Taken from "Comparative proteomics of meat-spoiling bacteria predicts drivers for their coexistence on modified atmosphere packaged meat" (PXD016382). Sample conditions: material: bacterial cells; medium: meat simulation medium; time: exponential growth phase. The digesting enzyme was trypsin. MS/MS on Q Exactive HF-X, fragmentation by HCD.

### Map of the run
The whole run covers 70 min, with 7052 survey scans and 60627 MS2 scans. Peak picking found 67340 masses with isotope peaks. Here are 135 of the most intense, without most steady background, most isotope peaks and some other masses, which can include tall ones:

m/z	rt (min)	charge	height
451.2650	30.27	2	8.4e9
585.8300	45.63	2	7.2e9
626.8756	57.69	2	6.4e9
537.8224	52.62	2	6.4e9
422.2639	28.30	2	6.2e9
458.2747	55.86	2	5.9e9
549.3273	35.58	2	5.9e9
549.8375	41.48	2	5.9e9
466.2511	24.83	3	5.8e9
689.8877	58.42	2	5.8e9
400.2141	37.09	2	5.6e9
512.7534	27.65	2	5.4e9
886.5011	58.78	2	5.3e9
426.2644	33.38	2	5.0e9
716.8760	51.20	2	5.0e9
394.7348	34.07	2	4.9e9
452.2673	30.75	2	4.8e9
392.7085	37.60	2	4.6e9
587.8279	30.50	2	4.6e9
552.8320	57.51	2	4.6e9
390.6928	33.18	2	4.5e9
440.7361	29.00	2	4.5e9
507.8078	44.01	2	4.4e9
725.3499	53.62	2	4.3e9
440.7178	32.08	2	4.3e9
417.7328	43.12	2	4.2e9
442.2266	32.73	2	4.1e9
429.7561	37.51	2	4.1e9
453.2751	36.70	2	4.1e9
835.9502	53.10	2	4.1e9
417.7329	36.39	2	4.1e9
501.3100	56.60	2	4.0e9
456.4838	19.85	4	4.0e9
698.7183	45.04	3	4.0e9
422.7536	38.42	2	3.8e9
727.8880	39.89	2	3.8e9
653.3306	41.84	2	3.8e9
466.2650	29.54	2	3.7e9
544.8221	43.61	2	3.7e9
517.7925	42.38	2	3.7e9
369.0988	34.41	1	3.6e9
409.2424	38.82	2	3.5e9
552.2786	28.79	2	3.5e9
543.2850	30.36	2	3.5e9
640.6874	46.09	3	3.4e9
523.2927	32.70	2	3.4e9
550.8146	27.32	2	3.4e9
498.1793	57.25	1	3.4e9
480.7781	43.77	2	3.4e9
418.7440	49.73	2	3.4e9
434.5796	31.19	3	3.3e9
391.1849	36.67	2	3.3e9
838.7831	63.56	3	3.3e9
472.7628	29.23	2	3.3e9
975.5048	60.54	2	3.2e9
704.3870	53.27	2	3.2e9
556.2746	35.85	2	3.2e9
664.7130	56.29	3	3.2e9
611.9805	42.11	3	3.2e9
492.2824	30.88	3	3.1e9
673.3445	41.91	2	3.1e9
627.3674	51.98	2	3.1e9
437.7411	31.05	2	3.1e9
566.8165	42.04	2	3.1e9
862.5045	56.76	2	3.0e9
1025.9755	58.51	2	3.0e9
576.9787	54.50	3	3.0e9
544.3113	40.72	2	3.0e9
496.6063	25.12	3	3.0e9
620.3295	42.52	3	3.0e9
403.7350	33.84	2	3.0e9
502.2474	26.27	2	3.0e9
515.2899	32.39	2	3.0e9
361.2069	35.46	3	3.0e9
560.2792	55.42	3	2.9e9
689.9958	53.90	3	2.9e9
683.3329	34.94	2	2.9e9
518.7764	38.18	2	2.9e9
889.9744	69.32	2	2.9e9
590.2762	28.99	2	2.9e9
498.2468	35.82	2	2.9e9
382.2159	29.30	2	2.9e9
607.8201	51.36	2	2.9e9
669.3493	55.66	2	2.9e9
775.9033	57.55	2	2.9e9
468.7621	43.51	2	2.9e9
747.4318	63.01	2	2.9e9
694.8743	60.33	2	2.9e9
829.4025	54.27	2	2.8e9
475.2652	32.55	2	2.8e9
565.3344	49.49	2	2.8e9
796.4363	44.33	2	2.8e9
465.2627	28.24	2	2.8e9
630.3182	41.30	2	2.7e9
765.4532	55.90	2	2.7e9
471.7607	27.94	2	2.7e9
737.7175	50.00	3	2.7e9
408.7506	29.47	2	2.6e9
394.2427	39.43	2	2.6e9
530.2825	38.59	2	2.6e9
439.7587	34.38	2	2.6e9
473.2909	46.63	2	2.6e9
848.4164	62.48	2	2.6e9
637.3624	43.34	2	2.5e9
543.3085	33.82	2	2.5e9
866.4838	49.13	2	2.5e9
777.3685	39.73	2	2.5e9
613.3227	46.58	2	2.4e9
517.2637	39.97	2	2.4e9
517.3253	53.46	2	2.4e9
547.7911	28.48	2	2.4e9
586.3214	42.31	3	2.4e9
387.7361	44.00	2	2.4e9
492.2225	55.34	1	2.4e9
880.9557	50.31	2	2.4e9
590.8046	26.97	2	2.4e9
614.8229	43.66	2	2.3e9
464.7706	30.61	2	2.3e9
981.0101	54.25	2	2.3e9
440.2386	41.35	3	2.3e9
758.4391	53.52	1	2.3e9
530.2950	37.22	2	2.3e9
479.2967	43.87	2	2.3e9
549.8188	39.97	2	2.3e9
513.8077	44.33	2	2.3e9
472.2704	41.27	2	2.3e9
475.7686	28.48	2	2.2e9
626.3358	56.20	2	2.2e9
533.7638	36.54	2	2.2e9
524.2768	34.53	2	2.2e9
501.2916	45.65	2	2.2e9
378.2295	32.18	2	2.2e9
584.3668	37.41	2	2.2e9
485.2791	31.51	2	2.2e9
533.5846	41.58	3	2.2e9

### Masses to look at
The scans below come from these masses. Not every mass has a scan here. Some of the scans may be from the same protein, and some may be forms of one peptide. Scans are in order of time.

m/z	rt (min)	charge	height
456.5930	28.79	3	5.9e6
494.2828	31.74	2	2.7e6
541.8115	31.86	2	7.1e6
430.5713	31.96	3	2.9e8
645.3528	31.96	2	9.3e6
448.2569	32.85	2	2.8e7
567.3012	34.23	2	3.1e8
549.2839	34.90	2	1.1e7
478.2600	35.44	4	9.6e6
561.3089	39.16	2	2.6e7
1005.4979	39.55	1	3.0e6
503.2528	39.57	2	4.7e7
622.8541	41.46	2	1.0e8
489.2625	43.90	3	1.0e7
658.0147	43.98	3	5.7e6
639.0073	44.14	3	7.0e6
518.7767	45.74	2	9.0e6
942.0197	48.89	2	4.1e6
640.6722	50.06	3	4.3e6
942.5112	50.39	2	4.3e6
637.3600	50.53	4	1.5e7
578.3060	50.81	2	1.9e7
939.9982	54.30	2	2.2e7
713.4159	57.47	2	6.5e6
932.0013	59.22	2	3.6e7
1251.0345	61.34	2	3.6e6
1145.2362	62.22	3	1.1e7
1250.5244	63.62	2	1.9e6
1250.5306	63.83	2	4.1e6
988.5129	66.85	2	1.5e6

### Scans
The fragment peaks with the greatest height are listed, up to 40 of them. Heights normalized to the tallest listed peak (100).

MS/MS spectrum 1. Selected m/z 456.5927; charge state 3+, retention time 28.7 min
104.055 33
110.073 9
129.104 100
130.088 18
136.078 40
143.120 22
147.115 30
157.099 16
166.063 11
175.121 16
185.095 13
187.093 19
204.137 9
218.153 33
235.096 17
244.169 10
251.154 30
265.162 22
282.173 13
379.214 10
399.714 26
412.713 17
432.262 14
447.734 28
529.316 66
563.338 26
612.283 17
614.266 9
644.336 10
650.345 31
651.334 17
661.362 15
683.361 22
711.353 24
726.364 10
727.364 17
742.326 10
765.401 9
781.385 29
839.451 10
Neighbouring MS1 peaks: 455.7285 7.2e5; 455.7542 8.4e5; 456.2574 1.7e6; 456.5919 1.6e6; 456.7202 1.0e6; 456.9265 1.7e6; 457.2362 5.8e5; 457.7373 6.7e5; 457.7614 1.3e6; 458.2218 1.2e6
Top candidate: REYYVKPSVAR (confidence 99%)
Peak assignments: 136.078 -> immonium Y | 175.121 -> y1 | 265.162 -> y5(2+) | 432.262 -> y4 | 529.316 -> y5 | 612.283 -> b4 | 683.361 -> a5 | 711.353 -> b5 | 839.451 -> b6

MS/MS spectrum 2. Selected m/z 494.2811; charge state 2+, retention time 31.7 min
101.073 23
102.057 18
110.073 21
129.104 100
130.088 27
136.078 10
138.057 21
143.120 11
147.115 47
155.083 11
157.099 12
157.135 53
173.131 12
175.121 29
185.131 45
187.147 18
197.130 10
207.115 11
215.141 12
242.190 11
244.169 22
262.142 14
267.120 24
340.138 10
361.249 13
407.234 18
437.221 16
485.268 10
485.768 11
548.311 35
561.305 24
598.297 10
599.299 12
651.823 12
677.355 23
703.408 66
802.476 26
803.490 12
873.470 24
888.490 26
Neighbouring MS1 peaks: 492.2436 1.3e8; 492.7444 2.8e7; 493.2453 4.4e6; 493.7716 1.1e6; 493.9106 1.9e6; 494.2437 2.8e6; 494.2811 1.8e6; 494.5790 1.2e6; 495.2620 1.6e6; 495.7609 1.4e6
Top candidate: VGQGADVTIK (confidence 99%)
Peak assignments: 101.073 -> immonium Q | 129.104 -> a2 | 130.088 -> y1-NH3 | 147.115 -> y1 | 157.099 -> b2 | 242.190 -> y2-H2O | 361.249 -> y3 | 407.234 -> y8-H2O(2+) | 485.768 -> precursor-NH3(2+) | 703.408 -> y7 | 888.490 -> y9

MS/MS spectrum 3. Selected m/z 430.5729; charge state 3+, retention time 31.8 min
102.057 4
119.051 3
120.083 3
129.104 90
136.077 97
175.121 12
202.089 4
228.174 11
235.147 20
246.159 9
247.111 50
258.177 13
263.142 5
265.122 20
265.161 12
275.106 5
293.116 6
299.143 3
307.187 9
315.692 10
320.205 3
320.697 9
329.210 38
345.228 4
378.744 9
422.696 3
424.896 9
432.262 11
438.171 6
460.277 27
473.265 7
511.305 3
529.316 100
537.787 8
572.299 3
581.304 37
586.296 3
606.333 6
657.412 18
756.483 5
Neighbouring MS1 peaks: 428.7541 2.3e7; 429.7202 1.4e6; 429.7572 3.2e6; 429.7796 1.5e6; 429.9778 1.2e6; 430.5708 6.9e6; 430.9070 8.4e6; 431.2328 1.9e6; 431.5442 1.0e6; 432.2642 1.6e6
Top candidate: KSESLDDALRR (confidence 90%)
Peak assignments: 102.057 -> immonium E | 175.121 -> y1 | 258.177 -> y4(2+) | 315.692 -> y5(2+) | 424.896 -> precursor-NH3(3+) | 473.265 -> y8(2+) | 537.787 -> y9(2+) | 572.299 -> y10-H2O(2+) | 581.304 -> y10(2+)

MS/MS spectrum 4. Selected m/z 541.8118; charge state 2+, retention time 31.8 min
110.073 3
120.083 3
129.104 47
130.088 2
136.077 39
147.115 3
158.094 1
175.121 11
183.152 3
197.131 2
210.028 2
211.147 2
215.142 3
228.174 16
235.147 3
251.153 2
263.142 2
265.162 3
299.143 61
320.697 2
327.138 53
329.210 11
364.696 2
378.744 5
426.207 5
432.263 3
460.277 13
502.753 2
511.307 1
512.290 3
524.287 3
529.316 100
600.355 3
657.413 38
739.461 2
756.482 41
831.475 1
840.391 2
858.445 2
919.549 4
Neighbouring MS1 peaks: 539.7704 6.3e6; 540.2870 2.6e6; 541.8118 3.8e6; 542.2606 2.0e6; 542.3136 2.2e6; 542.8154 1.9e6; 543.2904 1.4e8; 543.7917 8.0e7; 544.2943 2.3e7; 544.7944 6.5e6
Against scan 1, this peptide measures about 285.15 Da lighter. Shared peaks include scan 1's y1, y4, y5 and y5(2+). Moved by the same mass: scan 1's b4 to 327.138 (b2 here), b5 to 426.207 (b3 here).
Top candidate: YYVKPSVAR (confidence 99%)
Peak assignments: 136.077 -> immonium Y | 158.094 -> y1-NH3 | 175.121 -> y1 | 228.174 -> internal VK | 235.147 -> internal YV-CO | 263.142 -> internal YV | 265.162 -> y5(2+) | 299.143 -> a2 | 320.697 -> y6-NH3(2+) | 327.138 -> b2 | 329.210 -> y6(2+) | 378.744 -> y7(2+) | 426.207 -> b3 | 432.263 -> y4 | 460.277 -> y8(2+) | 511.307 -> y5-H2O | 512.290 -> y5-NH3 | 529.316 -> y5 | 657.413 -> y6 | 739.461 -> y7-NH3 | 756.482 -> y7 | 919.549 -> y8

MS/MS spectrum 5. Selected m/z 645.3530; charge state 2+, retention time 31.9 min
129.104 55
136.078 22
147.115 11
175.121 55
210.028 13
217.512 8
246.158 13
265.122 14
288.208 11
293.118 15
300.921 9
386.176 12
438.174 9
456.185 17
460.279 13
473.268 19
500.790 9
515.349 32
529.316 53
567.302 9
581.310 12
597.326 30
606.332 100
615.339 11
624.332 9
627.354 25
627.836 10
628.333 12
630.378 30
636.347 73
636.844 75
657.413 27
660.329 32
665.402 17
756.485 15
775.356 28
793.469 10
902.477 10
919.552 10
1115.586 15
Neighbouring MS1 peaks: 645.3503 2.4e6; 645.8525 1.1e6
Same neutral mass as scan 3, at another charge and at about the same time. Shared peaks include that scan's y1, y8(2+) and y10(2+).
Top candidate: KSESLDDALRR (confidence 90%)
Peak assignments: 175.121 -> y1 | 473.268 -> y8(2+) | 515.349 -> y4 | 581.310 -> y10(2+) | 630.378 -> y5 | 636.347 -> precursor-H2O(2+) | 636.844 -> precursor-NH3(2+) | 660.329 -> b6 | 775.356 -> b7 | 1115.586 -> b10

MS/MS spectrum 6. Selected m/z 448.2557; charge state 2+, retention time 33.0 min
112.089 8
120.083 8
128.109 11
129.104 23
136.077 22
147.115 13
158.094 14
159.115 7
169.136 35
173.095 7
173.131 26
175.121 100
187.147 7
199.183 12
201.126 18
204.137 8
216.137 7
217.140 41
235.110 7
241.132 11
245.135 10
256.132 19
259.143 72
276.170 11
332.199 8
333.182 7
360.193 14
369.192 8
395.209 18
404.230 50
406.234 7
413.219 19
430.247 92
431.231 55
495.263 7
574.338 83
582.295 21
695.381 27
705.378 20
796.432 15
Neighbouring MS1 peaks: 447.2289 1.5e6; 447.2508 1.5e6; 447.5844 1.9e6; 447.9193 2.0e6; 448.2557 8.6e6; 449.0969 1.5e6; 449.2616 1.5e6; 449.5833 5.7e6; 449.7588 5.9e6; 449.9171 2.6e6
Top candidate: VTLSYQGK (confidence 99%)
Peak assignments: 129.104 -> y1-H2O | 136.077 -> immonium Y | 147.115 -> y1 | 173.131 -> a2 | 201.126 -> b2 | 204.137 -> y2 | 332.199 -> y3 | 495.263 -> y4 | 582.295 -> y5 | 695.381 -> y6 | 796.432 -> y7

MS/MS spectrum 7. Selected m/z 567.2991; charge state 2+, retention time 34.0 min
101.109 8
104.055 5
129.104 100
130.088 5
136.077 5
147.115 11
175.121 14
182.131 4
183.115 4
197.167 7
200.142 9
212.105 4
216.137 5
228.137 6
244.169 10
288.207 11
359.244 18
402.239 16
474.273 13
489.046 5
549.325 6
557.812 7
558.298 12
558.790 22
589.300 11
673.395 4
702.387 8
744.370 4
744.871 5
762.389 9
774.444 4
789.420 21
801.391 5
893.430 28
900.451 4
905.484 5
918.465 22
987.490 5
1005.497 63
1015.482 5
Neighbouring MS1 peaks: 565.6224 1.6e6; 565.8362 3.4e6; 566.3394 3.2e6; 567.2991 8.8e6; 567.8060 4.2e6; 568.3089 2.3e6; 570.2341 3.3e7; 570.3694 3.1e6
Compared with scan 5, the neutral mass is about 156.11 Da lighter. The peaks in common include scan 5's y1. Shifted by that mass: scan 5's y4 to 359.244 (y3 here), y5 to 474.273 (y4 here).
Top candidate: KSESLDDALR (confidence 99%)
Peak assignments: 101.109 -> a1 | 175.121 -> y1 | 216.137 -> b2 | 288.207 -> y2 | 359.244 -> y3 | 474.273 -> y4 | 558.298 -> precursor-H2O(2+) | 558.790 -> precursor-NH3(2+) | 589.300 -> y5 | 702.387 -> y6 | 789.420 -> y7 | 900.451 -> y8-H2O | 918.465 -> y8 | 987.490 -> y9-H2O | 1005.497 -> y9

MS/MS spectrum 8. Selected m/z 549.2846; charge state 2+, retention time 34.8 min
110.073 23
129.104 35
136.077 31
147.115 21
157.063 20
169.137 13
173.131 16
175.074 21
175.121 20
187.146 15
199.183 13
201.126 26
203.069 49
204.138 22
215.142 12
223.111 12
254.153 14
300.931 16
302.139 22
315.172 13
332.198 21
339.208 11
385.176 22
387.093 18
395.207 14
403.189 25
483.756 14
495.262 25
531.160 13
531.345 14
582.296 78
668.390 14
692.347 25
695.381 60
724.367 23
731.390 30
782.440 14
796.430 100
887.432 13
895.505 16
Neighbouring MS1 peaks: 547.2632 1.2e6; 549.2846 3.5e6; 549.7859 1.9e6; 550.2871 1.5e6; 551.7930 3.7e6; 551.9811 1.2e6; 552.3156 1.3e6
Relative to scan 6, this peptide measures about 202.06 Da heavier. The peaks in common include scan 6's y1, y2, y3, y4, y5, y6 and y7. Shifted by that mass: that scan's b2 to 403.189 (b4 here).
Top candidate: SDVTLSYQGK (confidence 99%)
Peak assignments: 129.104 -> y1-H2O | 136.077 -> immonium Y | 147.115 -> y1 | 173.131 -> internal VT-CO | 175.074 -> a2 | 187.146 -> internal TL-CO | 201.126 -> internal VT | 203.069 -> b2 | 204.138 -> y2 | 215.142 -> internal TL | 302.139 -> b3 | 315.172 -> y3-NH3 | 332.198 -> y3 | 385.176 -> b4-H2O | 403.189 -> b4 | 495.262 -> y4 | 582.296 -> y5 | 695.381 -> y6 | 796.430 -> y7 | 895.505 -> y8

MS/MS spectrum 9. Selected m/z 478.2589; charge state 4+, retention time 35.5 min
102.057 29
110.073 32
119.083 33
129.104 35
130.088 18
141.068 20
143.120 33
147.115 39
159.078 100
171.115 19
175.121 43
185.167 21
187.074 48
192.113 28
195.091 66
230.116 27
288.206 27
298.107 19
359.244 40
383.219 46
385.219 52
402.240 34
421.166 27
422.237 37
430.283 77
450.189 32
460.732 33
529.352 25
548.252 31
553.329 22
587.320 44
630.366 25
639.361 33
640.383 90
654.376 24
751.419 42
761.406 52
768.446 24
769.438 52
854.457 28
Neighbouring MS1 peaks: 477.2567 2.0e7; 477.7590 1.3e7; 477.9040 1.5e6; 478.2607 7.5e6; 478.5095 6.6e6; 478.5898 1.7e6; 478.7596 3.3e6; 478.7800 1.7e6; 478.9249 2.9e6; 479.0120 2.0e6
Top candidate: TQSKDFHIVAETGIHAR (confidence 90%)
Peak assignments: 102.057 -> immonium E | 110.073 -> immonium H | 175.121 -> y1 | 192.113 -> y3(2+) | 230.116 -> b2 | 383.219 -> y3 | 553.329 -> y5 | 654.376 -> y6 | 854.457 -> y8

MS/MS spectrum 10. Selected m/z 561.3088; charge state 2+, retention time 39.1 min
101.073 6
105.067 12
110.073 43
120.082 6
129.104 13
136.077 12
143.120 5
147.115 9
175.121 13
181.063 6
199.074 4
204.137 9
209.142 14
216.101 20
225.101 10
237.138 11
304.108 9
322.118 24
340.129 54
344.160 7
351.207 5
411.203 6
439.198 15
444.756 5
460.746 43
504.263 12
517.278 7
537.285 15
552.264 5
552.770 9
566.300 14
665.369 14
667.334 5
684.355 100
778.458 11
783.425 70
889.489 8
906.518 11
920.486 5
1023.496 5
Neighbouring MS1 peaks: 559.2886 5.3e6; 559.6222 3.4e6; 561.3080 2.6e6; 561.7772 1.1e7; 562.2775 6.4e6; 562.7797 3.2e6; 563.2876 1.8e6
Top candidate: SQQLVTNFGK (confidence 99%)
Peak assignments: 101.073 -> immonium Q | 120.082 -> immonium F | 129.104 -> y1-H2O | 147.115 -> y1 | 199.074 -> b2-NH3 | 204.137 -> y2 | 216.101 -> b2 | 344.160 -> b3 | 351.207 -> y3 | 444.756 -> y8-H2O(2+) | 566.300 -> y5 | 665.369 -> y6 | 778.458 -> y7 | 889.489 -> y8-NH3 | 906.518 -> y8
Probable co-eluting peptide: DSHVFNTFR, charge 2, m/z 561.78; its peaks: 175.121 -> y1 | 340.129 -> b3 | 439.198 -> b4 | 537.285 -> y4 | 684.355 -> y5 | 783.425 -> y6 | 920.486 -> y7

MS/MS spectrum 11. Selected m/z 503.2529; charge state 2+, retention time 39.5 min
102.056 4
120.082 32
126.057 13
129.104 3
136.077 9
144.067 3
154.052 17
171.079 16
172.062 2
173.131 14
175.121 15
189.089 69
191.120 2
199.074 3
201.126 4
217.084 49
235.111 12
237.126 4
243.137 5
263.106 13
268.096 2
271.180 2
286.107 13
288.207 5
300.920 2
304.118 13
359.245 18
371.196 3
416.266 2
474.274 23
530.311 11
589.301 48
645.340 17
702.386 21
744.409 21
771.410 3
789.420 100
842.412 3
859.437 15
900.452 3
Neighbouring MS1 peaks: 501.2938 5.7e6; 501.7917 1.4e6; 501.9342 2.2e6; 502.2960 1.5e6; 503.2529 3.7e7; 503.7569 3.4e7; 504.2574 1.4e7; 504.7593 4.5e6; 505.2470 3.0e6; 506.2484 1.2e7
Relative to scan 7, this peptide measures about 128.09 Da lighter. Shared peaks include scan 7's y1, y2, y3, y4, y5, y6 and y7.
Top candidate: SESLDDALR (confidence 99%)
Peak assignments: 102.056 -> immonium E | 173.131 -> internal SL-CO | 175.121 -> y1 | 189.089 -> a2 | 199.074 -> b2-H2O | 201.126 -> internal SL | 217.084 -> b2 | 271.180 -> y2-NH3 | 286.107 -> b3-H2O | 288.207 -> y2 | 304.118 -> b3 | 359.245 -> y3 | 474.274 -> y4 | 589.301 -> y5 | 702.386 -> y6 | 771.410 -> y7-H2O | 789.420 -> y7 | 900.452 -> y8-H2O
Probable co-eluting peptide: FDVDNQLR, charge 2, m/z 503.76; its peaks: 263.106 -> b2 | 416.266 -> y3 | 530.311 -> y4 | 645.340 -> y5 | 744.409 -> y6 | 859.437 -> y7

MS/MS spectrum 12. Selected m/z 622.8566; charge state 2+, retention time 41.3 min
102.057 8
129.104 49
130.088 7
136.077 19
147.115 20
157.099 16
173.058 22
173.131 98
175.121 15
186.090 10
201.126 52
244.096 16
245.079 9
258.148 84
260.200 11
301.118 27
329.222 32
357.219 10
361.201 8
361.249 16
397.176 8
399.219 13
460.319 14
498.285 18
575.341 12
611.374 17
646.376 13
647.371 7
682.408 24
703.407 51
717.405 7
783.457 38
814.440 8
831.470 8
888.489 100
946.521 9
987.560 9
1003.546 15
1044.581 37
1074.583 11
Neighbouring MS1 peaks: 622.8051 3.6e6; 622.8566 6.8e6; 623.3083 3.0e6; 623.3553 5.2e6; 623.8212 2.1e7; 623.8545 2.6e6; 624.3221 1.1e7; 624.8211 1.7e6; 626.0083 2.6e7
Compared with scan 2, the neutral mass is about 257.15 Da heavier. Recurring here: that scan's y1, y3, y7 and y9.
Top candidate: SLGVGQGADVTIK (confidence 99%)
Peak assignments: 129.104 -> y1-H2O | 130.088 -> y1-NH3 | 147.115 -> y1 | 157.099 -> internal GV | 173.131 -> a2 | 186.090 -> internal GQ | 201.126 -> b2 | 244.096 -> internal GAD | 258.148 -> b3 | 260.200 -> y2 | 329.222 -> a4 | 357.219 -> b4 | 361.249 -> y3 | 460.319 -> y4 | 575.341 -> y5 | 703.407 -> y7 | 814.440 -> y8-NH3 | 831.470 -> y8 | 888.489 -> y9 | 987.560 -> y10 | 1044.581 -> y11

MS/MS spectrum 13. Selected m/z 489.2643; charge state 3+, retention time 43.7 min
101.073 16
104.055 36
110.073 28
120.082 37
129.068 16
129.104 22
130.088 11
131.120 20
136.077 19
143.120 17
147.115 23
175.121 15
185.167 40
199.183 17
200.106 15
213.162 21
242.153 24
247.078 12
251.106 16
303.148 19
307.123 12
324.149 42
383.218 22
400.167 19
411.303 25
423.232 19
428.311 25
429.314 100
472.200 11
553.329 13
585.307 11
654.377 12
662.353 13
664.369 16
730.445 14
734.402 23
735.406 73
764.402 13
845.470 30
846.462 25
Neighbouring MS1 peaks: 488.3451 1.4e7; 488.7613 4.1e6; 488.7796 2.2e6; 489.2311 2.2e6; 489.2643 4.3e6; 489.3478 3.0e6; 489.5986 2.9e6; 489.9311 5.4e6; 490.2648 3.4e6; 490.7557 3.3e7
Compared with scan 9, the neutral mass is about 444.24 Da lighter. Recurring here: scan 9's y1, y3, y5 and y6.
Top candidate: DFHIVAETGIHAR (confidence 70%) / something unlisted (confidence 30%)
Peak assignments: 110.073 -> immonium H | 120.082 -> immonium F | 175.121 -> y1 | 383.218 -> y3 | 400.167 -> b3 | 553.329 -> y5 | 654.377 -> y6

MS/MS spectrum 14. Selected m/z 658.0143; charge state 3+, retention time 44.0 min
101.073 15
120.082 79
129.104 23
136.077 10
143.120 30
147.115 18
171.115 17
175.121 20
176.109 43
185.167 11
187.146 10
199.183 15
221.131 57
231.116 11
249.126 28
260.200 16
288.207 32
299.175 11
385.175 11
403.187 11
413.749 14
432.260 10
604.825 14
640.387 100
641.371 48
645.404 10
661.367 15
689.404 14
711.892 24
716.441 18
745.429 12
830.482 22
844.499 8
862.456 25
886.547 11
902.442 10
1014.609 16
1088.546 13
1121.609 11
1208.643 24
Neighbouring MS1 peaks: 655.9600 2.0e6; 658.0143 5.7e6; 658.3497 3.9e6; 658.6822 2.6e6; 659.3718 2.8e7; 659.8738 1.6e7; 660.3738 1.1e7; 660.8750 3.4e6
Top candidate: FTSDVTLSYQGK(cam)DVNLK (confidence 45%) / FTSDVTLSYQGKD(cam)VNLK (confidence 20%) / something unlisted (confidence 35%)
Too few site-determining ions to place the modification firmly.
Peak assignments (top candidate): 101.073 -> immonium Q | 120.082 -> immonium F | 129.104 -> y1-H2O | 136.077 -> immonium Y | 147.115 -> y1 | 221.131 -> a2 | 231.116 -> b2-H2O | 249.126 -> b2 | 260.200 -> y2 | 403.187 -> internal TSDV | 604.825 -> y10(2+) | 661.367 -> y11(2+) | 711.892 -> y12(2+) | 830.482 -> y7 | 862.456 -> y15(2+) | 1121.609 -> y9 | 1208.643 -> y10

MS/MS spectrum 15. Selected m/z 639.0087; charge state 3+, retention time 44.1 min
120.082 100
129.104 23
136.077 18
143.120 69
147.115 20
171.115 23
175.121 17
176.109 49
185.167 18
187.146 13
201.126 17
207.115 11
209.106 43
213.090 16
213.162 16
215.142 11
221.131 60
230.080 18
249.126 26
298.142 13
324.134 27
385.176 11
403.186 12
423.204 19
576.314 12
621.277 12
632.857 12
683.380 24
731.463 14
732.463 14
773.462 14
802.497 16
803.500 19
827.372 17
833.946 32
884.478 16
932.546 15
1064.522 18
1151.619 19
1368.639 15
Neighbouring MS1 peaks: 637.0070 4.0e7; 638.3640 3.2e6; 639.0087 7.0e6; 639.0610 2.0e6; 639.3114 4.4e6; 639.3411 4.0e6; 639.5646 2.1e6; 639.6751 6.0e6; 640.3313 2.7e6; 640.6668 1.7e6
Top candidate: FTSDVTLSYQGKDVNLK (confidence 90%)
Peak assignments: 120.082 -> immonium F | 129.104 -> y1-H2O | 136.077 -> immonium Y | 147.115 -> y1 | 221.131 -> a2 | 249.126 -> b2 | 403.186 -> internal TSDV | 576.314 -> y10(2+) | 632.857 -> y11(2+) | 683.380 -> y12(2+) | 773.462 -> y7 | 833.946 -> y15(2+) | 884.478 -> y16(2+) | 1151.619 -> y10

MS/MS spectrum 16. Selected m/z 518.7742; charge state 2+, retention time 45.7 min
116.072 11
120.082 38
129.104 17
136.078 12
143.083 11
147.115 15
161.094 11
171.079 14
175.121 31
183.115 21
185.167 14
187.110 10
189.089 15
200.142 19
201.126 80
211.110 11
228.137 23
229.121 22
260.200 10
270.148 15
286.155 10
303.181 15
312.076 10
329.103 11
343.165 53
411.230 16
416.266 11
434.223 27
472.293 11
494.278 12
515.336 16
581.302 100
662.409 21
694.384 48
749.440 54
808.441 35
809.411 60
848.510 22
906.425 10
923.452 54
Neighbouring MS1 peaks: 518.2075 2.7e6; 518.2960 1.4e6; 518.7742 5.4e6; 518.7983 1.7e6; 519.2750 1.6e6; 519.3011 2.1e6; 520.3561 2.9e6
Top candidate: INDLFMQR (confidence 99%)
Peak assignments: 120.082 -> immonium F | 175.121 -> y1 | 200.142 -> a2 | 201.126 -> internal DL-CO | 211.110 -> b2-NH3 | 228.137 -> b2 | 229.121 -> internal DL | 286.155 -> y2-NH3 | 303.181 -> y2 | 343.165 -> b3 | 434.223 -> y3 | 694.384 -> y5 | 809.411 -> y6 | 906.425 -> y7-NH3 | 923.452 -> y7
Probable co-eluting peptide: STVSFVLQR, charge 2, m/z 518.80; its peaks: 189.089 -> b2 | 416.266 -> y3 | 515.336 -> y4 | 662.409 -> y5 | 749.440 -> y6 | 848.510 -> y7

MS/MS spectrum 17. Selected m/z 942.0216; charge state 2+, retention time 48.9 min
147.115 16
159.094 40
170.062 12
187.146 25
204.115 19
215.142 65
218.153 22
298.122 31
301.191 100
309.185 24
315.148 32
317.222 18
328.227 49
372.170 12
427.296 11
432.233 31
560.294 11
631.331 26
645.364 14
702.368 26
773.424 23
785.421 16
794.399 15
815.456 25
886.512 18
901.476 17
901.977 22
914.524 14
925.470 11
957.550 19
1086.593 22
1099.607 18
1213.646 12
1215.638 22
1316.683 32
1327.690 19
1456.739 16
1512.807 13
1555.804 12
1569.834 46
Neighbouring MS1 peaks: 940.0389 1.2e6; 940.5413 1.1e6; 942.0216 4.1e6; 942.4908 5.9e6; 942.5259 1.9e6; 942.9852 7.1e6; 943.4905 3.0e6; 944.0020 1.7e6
Top candidate: TLIVENNGQVLAAQMPGK (confidence 99%)
Peak assignments: 147.115 -> y1 | 187.146 -> a2 | 215.142 -> b2 | 301.191 -> y3 | 328.227 -> b3 | 427.296 -> b4 | 432.233 -> y4 | 560.294 -> y5 | 631.331 -> y6 | 702.368 -> y7 | 815.456 -> y8 | 914.524 -> y9 | 1099.607 -> y11 | 1213.646 -> y12 | 1327.690 -> y13 | 1456.739 -> y14 | 1555.804 -> y15

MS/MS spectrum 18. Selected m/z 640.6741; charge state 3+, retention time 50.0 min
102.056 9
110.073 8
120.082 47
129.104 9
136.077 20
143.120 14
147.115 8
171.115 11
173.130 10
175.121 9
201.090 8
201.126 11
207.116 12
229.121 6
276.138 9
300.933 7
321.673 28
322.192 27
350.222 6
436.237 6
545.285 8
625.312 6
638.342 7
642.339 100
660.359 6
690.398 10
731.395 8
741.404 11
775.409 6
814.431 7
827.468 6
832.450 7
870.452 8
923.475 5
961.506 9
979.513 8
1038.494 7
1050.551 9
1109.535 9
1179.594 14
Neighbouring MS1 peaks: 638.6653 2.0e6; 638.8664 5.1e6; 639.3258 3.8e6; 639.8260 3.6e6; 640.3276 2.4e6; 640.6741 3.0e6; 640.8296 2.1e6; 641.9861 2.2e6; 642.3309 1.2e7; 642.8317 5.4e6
Top candidate: VLHFYATFAEVPNQQR (confidence 99%)
Peak assignments: 102.056 -> immonium E | 110.073 -> immonium H | 120.082 -> immonium F | 136.077 -> immonium Y | 175.121 -> y1 | 201.090 -> internal AE | 201.126 -> internal EV-CO | 229.121 -> internal EV | 321.673 -> y5(2+) | 350.222 -> b3 | 545.285 -> y4 | 625.312 -> y5-NH3 | 642.339 -> y5 | 660.359 -> b5 | 731.395 -> b6 | 741.404 -> y6 | 814.431 -> b7-H2O | 832.450 -> b7 | 870.452 -> y7 | 923.475 -> y8-H2O | 961.506 -> b8-H2O | 979.513 -> b8 | 1050.551 -> b9 | 1179.594 -> b10

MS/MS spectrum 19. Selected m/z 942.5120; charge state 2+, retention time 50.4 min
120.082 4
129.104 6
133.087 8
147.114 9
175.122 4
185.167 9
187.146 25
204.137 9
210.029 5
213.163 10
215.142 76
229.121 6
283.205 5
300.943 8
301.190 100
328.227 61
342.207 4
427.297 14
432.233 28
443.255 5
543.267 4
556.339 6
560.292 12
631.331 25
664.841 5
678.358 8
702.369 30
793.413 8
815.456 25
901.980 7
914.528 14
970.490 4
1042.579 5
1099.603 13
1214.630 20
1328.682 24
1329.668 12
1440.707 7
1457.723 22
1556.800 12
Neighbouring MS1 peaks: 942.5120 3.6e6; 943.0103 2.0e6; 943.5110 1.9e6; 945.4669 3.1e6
Relative to scan 17, this peptide measures about 0.98 Da heavier. Shared peaks include scan 17's y3, y4, y5, y6, y7, y8, y9 and y11. Shifted by that mass: scan 17's y12 to 1214.630, y13 to 1328.682, y14 to 1457.723, y15 to 1556.800.
Top candidate: TLIVENN(deam)GQVLAAQMPGK (confidence 99%)
Peak assignments: 129.104 -> y1-H2O | 147.114 -> y1 | 185.167 -> internal IV-CO | 187.146 -> a2 | 204.137 -> y2 | 213.163 -> internal IV | 215.142 -> b2 | 229.121 -> internal VE | 301.190 -> y3 | 328.227 -> b3 | 342.207 -> internal IVE | 427.297 -> b4 | 432.233 -> y4 | 543.267 -> y5-NH3 | 556.339 -> b5 | 560.292 -> y5 | 631.331 -> y6 | 664.841 -> y13(2+) | 702.369 -> y7 | 815.456 -> y8 | 914.528 -> y9 | 970.490 -> b9 | 1042.579 -> y10 | 1099.603 -> y11 | 1214.630 -> y12 | 1328.682 -> y13 | 1440.707 -> y14-NH3 | 1457.723 -> y14 | 1556.800 -> y15

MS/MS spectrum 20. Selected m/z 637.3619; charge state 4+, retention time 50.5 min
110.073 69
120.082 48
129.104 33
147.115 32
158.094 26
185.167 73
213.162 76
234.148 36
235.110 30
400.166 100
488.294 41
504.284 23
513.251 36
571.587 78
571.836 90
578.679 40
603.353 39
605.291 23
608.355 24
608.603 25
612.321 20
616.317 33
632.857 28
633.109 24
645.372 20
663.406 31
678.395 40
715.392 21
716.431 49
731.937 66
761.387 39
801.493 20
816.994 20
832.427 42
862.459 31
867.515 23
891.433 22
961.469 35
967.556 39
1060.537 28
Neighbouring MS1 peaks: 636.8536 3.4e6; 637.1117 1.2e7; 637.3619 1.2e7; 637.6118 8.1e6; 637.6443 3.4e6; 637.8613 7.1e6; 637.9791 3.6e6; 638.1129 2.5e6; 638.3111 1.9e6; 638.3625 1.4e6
Top candidate: DFHIVAETGIHARPATLLVQAASK selected as M+1 (confidence 99%)
Peak assignments: 110.073 -> immonium H | 120.082 -> immonium F | 129.104 -> y1-H2O | 147.115 -> y1 | 185.167 -> internal IV-CO | 213.162 -> internal IV | 234.148 -> y2 | 235.110 -> a2 | 400.166 -> b3 | 488.294 -> y14(3+) | 504.284 -> y5 | 513.251 -> b4 | 571.587 -> y22(4+) | 571.836 -> y22(4+) iso1 | 578.679 -> y17(3+) | 603.353 -> y6 | 608.355 -> y23(4+) | 608.603 -> y23(4+) iso1 | 612.321 -> b5 | 632.857 -> precursor-NH3(4+) | 633.109 -> precursor-NH3(4+) iso1 | 645.372 -> y19(3+) | 663.406 -> y13(2+) | 678.395 -> y20(3+) | 731.937 -> y14(2+) | 816.994 -> y16(2+) | 867.515 -> y17(2+) | 967.556 -> y19(2+)

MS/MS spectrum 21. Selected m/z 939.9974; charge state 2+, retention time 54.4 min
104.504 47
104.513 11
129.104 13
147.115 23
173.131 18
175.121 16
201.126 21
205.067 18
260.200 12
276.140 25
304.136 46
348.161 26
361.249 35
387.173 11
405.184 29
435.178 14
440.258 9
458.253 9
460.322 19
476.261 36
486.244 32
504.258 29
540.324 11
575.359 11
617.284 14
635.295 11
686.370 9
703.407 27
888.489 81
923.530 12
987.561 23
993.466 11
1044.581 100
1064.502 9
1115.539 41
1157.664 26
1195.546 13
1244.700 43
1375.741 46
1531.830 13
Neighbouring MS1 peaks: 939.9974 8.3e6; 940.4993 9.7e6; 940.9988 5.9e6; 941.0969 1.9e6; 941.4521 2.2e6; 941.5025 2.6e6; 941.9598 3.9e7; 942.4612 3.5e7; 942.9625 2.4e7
Against scan 12, this peptide measures about 634.28 Da heavier. Recurring here: that scan's y1, y2, y3, y4, y7, y9, y10 and y11.
Top candidate: SIM(ox)GVMSLGVGQGADVTIK (confidence 99%)
Peak assignments: 129.104 -> y1-H2O | 147.115 -> y1 | 173.131 -> a2 | 201.126 -> b2 | 205.067 -> internal M(ox)G | 260.200 -> y2 | 304.136 -> internal M(ox)GV | 348.161 -> b3 | 361.249 -> y3 | 387.173 -> b4-H2O | 405.184 -> b4 | 435.178 -> internal M(ox)GVM | 440.258 -> b5-CH4SO | 460.322 -> y4 | 476.261 -> a5 | 486.244 -> b5-H2O | 504.258 -> b5 | 617.284 -> b6-H2O | 635.295 -> b6 | 703.407 -> y7 | 888.489 -> y9 | 987.561 -> y10 | 1044.581 -> y11 | 1157.664 -> y12 | 1244.700 -> y13 | 1375.741 -> y14 | 1531.830 -> y16

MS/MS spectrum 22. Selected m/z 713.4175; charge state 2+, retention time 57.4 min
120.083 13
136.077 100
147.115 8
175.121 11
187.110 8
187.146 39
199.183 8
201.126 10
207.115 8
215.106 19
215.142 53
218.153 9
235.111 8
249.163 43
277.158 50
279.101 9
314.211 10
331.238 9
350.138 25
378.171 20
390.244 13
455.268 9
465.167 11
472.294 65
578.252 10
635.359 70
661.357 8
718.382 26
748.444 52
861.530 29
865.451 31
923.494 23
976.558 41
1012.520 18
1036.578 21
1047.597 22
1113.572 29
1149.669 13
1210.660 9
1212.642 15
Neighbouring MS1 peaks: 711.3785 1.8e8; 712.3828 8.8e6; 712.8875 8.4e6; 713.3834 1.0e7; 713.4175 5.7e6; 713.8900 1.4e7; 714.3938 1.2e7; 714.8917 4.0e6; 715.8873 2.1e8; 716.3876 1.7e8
Top candidate: LYLLSNDYLIAK (confidence 90%)
Peak assignments: 136.077 -> immonium Y | 147.115 -> y1 | 201.126 -> y2-NH3 | 218.153 -> y2 | 249.163 -> a2 | 277.158 -> b2 | 314.211 -> y3-NH3 | 331.238 -> y3 | 390.244 -> b3 | 923.494 -> y8 | 1036.578 -> y9 | 1149.669 -> y10
Probable co-eluting peptide: VDYADLLYPSIR, charge 2, m/z 712.89; its peaks: 175.121 -> y1 | 215.106 -> b2 | 378.171 -> b3 | 472.294 -> y4 | 635.359 -> y5 | 748.444 -> y6 | 861.530 -> y7 | 976.558 -> y8 | 1047.597 -> y9 | 1210.660 -> y10

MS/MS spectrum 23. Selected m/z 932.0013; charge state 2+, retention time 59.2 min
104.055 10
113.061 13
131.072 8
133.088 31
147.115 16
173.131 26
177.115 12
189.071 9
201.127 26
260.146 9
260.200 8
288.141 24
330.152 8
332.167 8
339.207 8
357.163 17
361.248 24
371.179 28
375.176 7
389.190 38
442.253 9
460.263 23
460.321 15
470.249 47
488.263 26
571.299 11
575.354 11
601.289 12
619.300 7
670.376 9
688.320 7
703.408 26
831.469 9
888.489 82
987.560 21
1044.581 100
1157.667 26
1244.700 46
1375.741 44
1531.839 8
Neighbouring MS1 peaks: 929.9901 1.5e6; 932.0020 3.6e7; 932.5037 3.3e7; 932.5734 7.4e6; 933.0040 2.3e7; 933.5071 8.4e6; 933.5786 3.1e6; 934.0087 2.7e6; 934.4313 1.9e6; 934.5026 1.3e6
Against scan 21, this peptide measures about 15.99 Da lighter. Shared peaks include that scan's y7, y9, y10, y11, y12, y13, y14 and y16. Moved by the same mass: scan 21's b3 to 332.167, b4 to 389.190, b5 to 488.263, b6 to 619.300.
Top candidate: SIMGVMSLGVGQGADVTIK (confidence 99%)
Peak assignments: 104.055 -> immonium M | 147.115 -> y1 | 173.131 -> a2 | 189.071 -> internal MG | 201.127 -> b2 | 260.200 -> y2 | 288.141 -> internal MGV | 332.167 -> b3 | 361.248 -> y3 | 371.179 -> b4-H2O | 375.176 -> internal GVMS | 389.190 -> b4 | 460.263 -> a5 | 460.321 -> y4 | 470.249 -> b5-H2O | 488.263 -> b5 | 601.289 -> b6-H2O | 619.300 -> b6 | 688.320 -> b7-H2O | 703.408 -> y7 | 831.469 -> y8 | 888.489 -> y9 | 987.560 -> y10 | 1044.581 -> y11 | 1157.667 -> y12 | 1244.700 -> y13 | 1375.741 -> y14 | 1531.839 -> y16

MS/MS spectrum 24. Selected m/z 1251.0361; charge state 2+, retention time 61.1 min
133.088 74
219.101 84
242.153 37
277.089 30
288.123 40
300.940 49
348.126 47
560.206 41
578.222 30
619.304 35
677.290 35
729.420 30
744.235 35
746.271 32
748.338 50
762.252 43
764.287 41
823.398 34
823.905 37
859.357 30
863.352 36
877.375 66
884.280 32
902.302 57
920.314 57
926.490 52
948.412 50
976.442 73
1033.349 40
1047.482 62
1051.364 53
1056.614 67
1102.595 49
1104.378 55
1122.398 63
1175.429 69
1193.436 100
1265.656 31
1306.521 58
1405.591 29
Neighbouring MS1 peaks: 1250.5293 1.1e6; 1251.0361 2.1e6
Top candidate: TDGDDEESAMAAIVEAM(ox)ETEGLAE selected as M+1 (confidence 90%)
Peak assignments: 219.101 -> y2 | 242.153 -> internal GLA | 277.089 -> internal M(ox)E | 288.123 -> internal ESA | 348.126 -> internal EAM(ox) | 619.304 -> y6 | 744.235 -> b7-H2O | 748.338 -> y7 | 762.252 -> b7 | 877.375 -> y8-H2O | 902.302 -> b9-H2O | 920.314 -> b9 | 948.412 -> y9-H2O | 1033.349 -> b10-H2O | 1051.364 -> b10 | 1104.378 -> b11-H2O | 1122.398 -> b11 | 1175.429 -> b12-H2O | 1193.436 -> b12 | 1306.521 -> b13 | 1405.591 -> b14

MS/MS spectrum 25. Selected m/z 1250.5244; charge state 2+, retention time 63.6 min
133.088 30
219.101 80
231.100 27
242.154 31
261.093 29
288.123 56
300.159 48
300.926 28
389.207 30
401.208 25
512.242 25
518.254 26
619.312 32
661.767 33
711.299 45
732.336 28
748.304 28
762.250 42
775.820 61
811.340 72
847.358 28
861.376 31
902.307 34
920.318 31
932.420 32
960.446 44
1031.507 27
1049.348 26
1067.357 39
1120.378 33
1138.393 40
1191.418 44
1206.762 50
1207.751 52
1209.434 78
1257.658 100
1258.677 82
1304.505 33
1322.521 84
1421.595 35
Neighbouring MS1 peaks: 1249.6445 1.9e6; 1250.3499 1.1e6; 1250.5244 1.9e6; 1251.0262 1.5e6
Top candidate: TDGDDEESAM(ox)AAIVEAMETEGLAE (confidence 90%)
Peak assignments: 219.101 -> y2 | 231.100 -> internal ET | 242.154 -> internal GLA | 261.093 -> internal ME | 288.123 -> internal ESA | 300.159 -> internal VEA | 389.207 -> y4 | 401.208 -> internal TEGL | 518.254 -> y5 | 762.250 -> b7 | 861.376 -> y8-H2O | 902.307 -> b9-H2O | 920.318 -> b9 | 932.420 -> y9-H2O | 1049.348 -> b10-H2O | 1067.357 -> b10 | 1120.378 -> b11-H2O | 1138.393 -> b11 | 1191.418 -> b12-H2O | 1209.434 -> b12 | 1304.505 -> b13-H2O | 1322.521 -> b13 | 1421.595 -> b14

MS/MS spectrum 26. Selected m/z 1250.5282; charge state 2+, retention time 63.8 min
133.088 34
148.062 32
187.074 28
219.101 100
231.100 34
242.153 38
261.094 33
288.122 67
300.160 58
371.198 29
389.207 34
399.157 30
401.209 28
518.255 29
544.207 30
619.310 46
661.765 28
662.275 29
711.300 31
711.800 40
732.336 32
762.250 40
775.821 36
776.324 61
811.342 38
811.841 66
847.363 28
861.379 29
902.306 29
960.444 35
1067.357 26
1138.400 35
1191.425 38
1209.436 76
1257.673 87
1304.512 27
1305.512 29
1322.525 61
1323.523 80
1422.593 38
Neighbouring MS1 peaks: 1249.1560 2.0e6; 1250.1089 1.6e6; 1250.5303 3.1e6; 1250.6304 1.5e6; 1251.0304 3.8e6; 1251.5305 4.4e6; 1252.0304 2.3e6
The same precursor as scan 25 and at about the same time. Shared peaks include scan 25's b7, b10, b11, b12, b13, y2, y4 and y5.
Top candidate: TDGDDEESAM(ox)AAIVEAMETEGLAE (confidence 90%)
Peak assignments: 148.062 -> y1 | 219.101 -> y2 | 242.153 -> internal GLA | 288.122 -> internal ESA | 300.160 -> internal VEA | 371.198 -> y4-H2O | 389.207 -> y4 | 401.209 -> internal TEGL | 518.255 -> y5 | 762.250 -> b7 | 861.379 -> y8-H2O | 902.306 -> b9-H2O | 1067.357 -> b10 | 1138.400 -> b11 | 1191.425 -> b12-H2O | 1209.436 -> b12 | 1304.512 -> b13-H2O | 1305.512 -> b13-H2O iso1 | 1322.525 -> b13 | 1323.523 -> b13 iso1

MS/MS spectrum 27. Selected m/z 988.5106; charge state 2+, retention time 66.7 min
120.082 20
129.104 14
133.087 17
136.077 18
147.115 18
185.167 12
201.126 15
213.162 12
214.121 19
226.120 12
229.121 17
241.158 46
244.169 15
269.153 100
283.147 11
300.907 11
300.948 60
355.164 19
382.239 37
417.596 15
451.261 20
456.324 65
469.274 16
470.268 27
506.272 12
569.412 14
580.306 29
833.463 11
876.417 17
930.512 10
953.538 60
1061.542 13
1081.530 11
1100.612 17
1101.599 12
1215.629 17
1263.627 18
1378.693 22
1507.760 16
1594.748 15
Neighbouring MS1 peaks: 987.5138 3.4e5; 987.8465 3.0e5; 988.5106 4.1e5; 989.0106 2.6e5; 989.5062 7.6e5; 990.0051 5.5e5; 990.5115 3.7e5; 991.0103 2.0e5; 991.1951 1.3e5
Top candidate: no confident match

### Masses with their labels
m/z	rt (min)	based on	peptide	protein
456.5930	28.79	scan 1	REYYVKPSVAR	rpsU
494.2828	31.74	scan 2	VGQGADVTIK	Phosphocarrier protein HPr (A0AB35G1X1)
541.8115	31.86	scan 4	YYVKPSVAR	rpsU
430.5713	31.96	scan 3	KSESLDDALRR	rpsU
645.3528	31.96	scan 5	KSESLDDALRR	rpsU
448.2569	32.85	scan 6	VTLSYQGK	Phosphocarrier protein HPr (A0AB35G1X1)
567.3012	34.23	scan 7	KSESLDDALR	rpsU
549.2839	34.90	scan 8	SDVTLSYQGK	Phosphocarrier protein HPr (A0AB35G1X1)
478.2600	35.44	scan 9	TQSKDFHIVAETGIHAR	Phosphocarrier protein HPr (A0AB35G1X1)
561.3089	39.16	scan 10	SQQLVTNFGK	pgsA
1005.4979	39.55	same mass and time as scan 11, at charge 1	SESLDDALR	rpsU
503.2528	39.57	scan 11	SESLDDALR	rpsU
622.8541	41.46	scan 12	SLGVGQGADVTIK	Phosphocarrier protein HPr (A0AB35G1X1)
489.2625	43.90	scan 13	DFHIVAETGIHAR (uncertain)	Phosphocarrier protein HPr (A0AB35G1X1), if the peptide is right
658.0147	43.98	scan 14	FTSDVTLSYQGK(cam)DVNLK (only a guess)	Phosphocarrier protein HPr (A0AB35G1X1), if the peptide is right
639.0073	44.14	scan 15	FTSDVTLSYQGKDVNLK	Phosphocarrier protein HPr (A0AB35G1X1)
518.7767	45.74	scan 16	INDLFMQR	ABC transporter permease (A0AB35FXC7)
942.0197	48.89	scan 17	TLIVENNGQVLAAQMPGK	pgsA
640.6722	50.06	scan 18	VLHFYATFAEVPNQQR	ABC transporter permease (A0AB35FXC7)
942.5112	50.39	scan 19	TLIVENN(deam)GQVLAAQMPGK	pgsA
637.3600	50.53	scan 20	DFHIVAETGIHARPATLLVQAASK selected as M+1	Phosphocarrier protein HPr (A0AB35G1X1)
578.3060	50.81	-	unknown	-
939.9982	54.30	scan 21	SIM(ox)GVMSLGVGQGADVTIK	Phosphocarrier protein HPr (A0AB35G1X1)
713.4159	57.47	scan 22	LYLLSNDYLIAK	ABC transporter permease (A0AB35FXC7)
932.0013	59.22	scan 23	SIMGVMSLGVGQGADVTIK	Phosphocarrier protein HPr (A0AB35G1X1)
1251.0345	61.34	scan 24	TDGDDEESAMAAIVEAM(ox)ETEGLAE selected as M+1	Phosphocarrier protein HPr (A0AB35G1X1)
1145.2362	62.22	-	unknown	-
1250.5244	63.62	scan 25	TDGDDEESAM(ox)AAIVEAMETEGLAE	Phosphocarrier protein HPr (A0AB35G1X1)
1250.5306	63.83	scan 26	TDGDDEESAM(ox)AAIVEAMETEGLAE	Phosphocarrier protein HPr (A0AB35G1X1)
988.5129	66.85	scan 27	unknown	-

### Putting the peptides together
- Scans 1, 3, 4, 5, 7 and 11: 5 peptides of Small ribosomal subunit protein bS21 (rpsU, A0AB35G0Y4). These scans cover residues 8-18 and 35-45 of its 61 residues.
- Scans 2, 6, 8, 9, 12, 15, 20, 21, 23, 24, 25 and 26: 9 peptides of Phosphocarrier protein HPr (KII88_08930, A0AB35G1X1). These scans cover residues 2-89 of its 89 residues. Scans 13 and 14 may belong here too.
- Scans 10, 17 and 19: 2 peptides of CDP-diacylglycerol--glycerol-3-phosphate 3-phosphatidyltransferase (pgsA, A0AB35FY92). These scans cover residues 65-74 and 118-135 of its 193 residues.
- Scans 16, 18 and 22: 3 peptides of ABC transporter permease (KII88_00755, A0AB35FXC7). These scans cover residues 3-10, 90-101 and 249-264 of its 419 residues.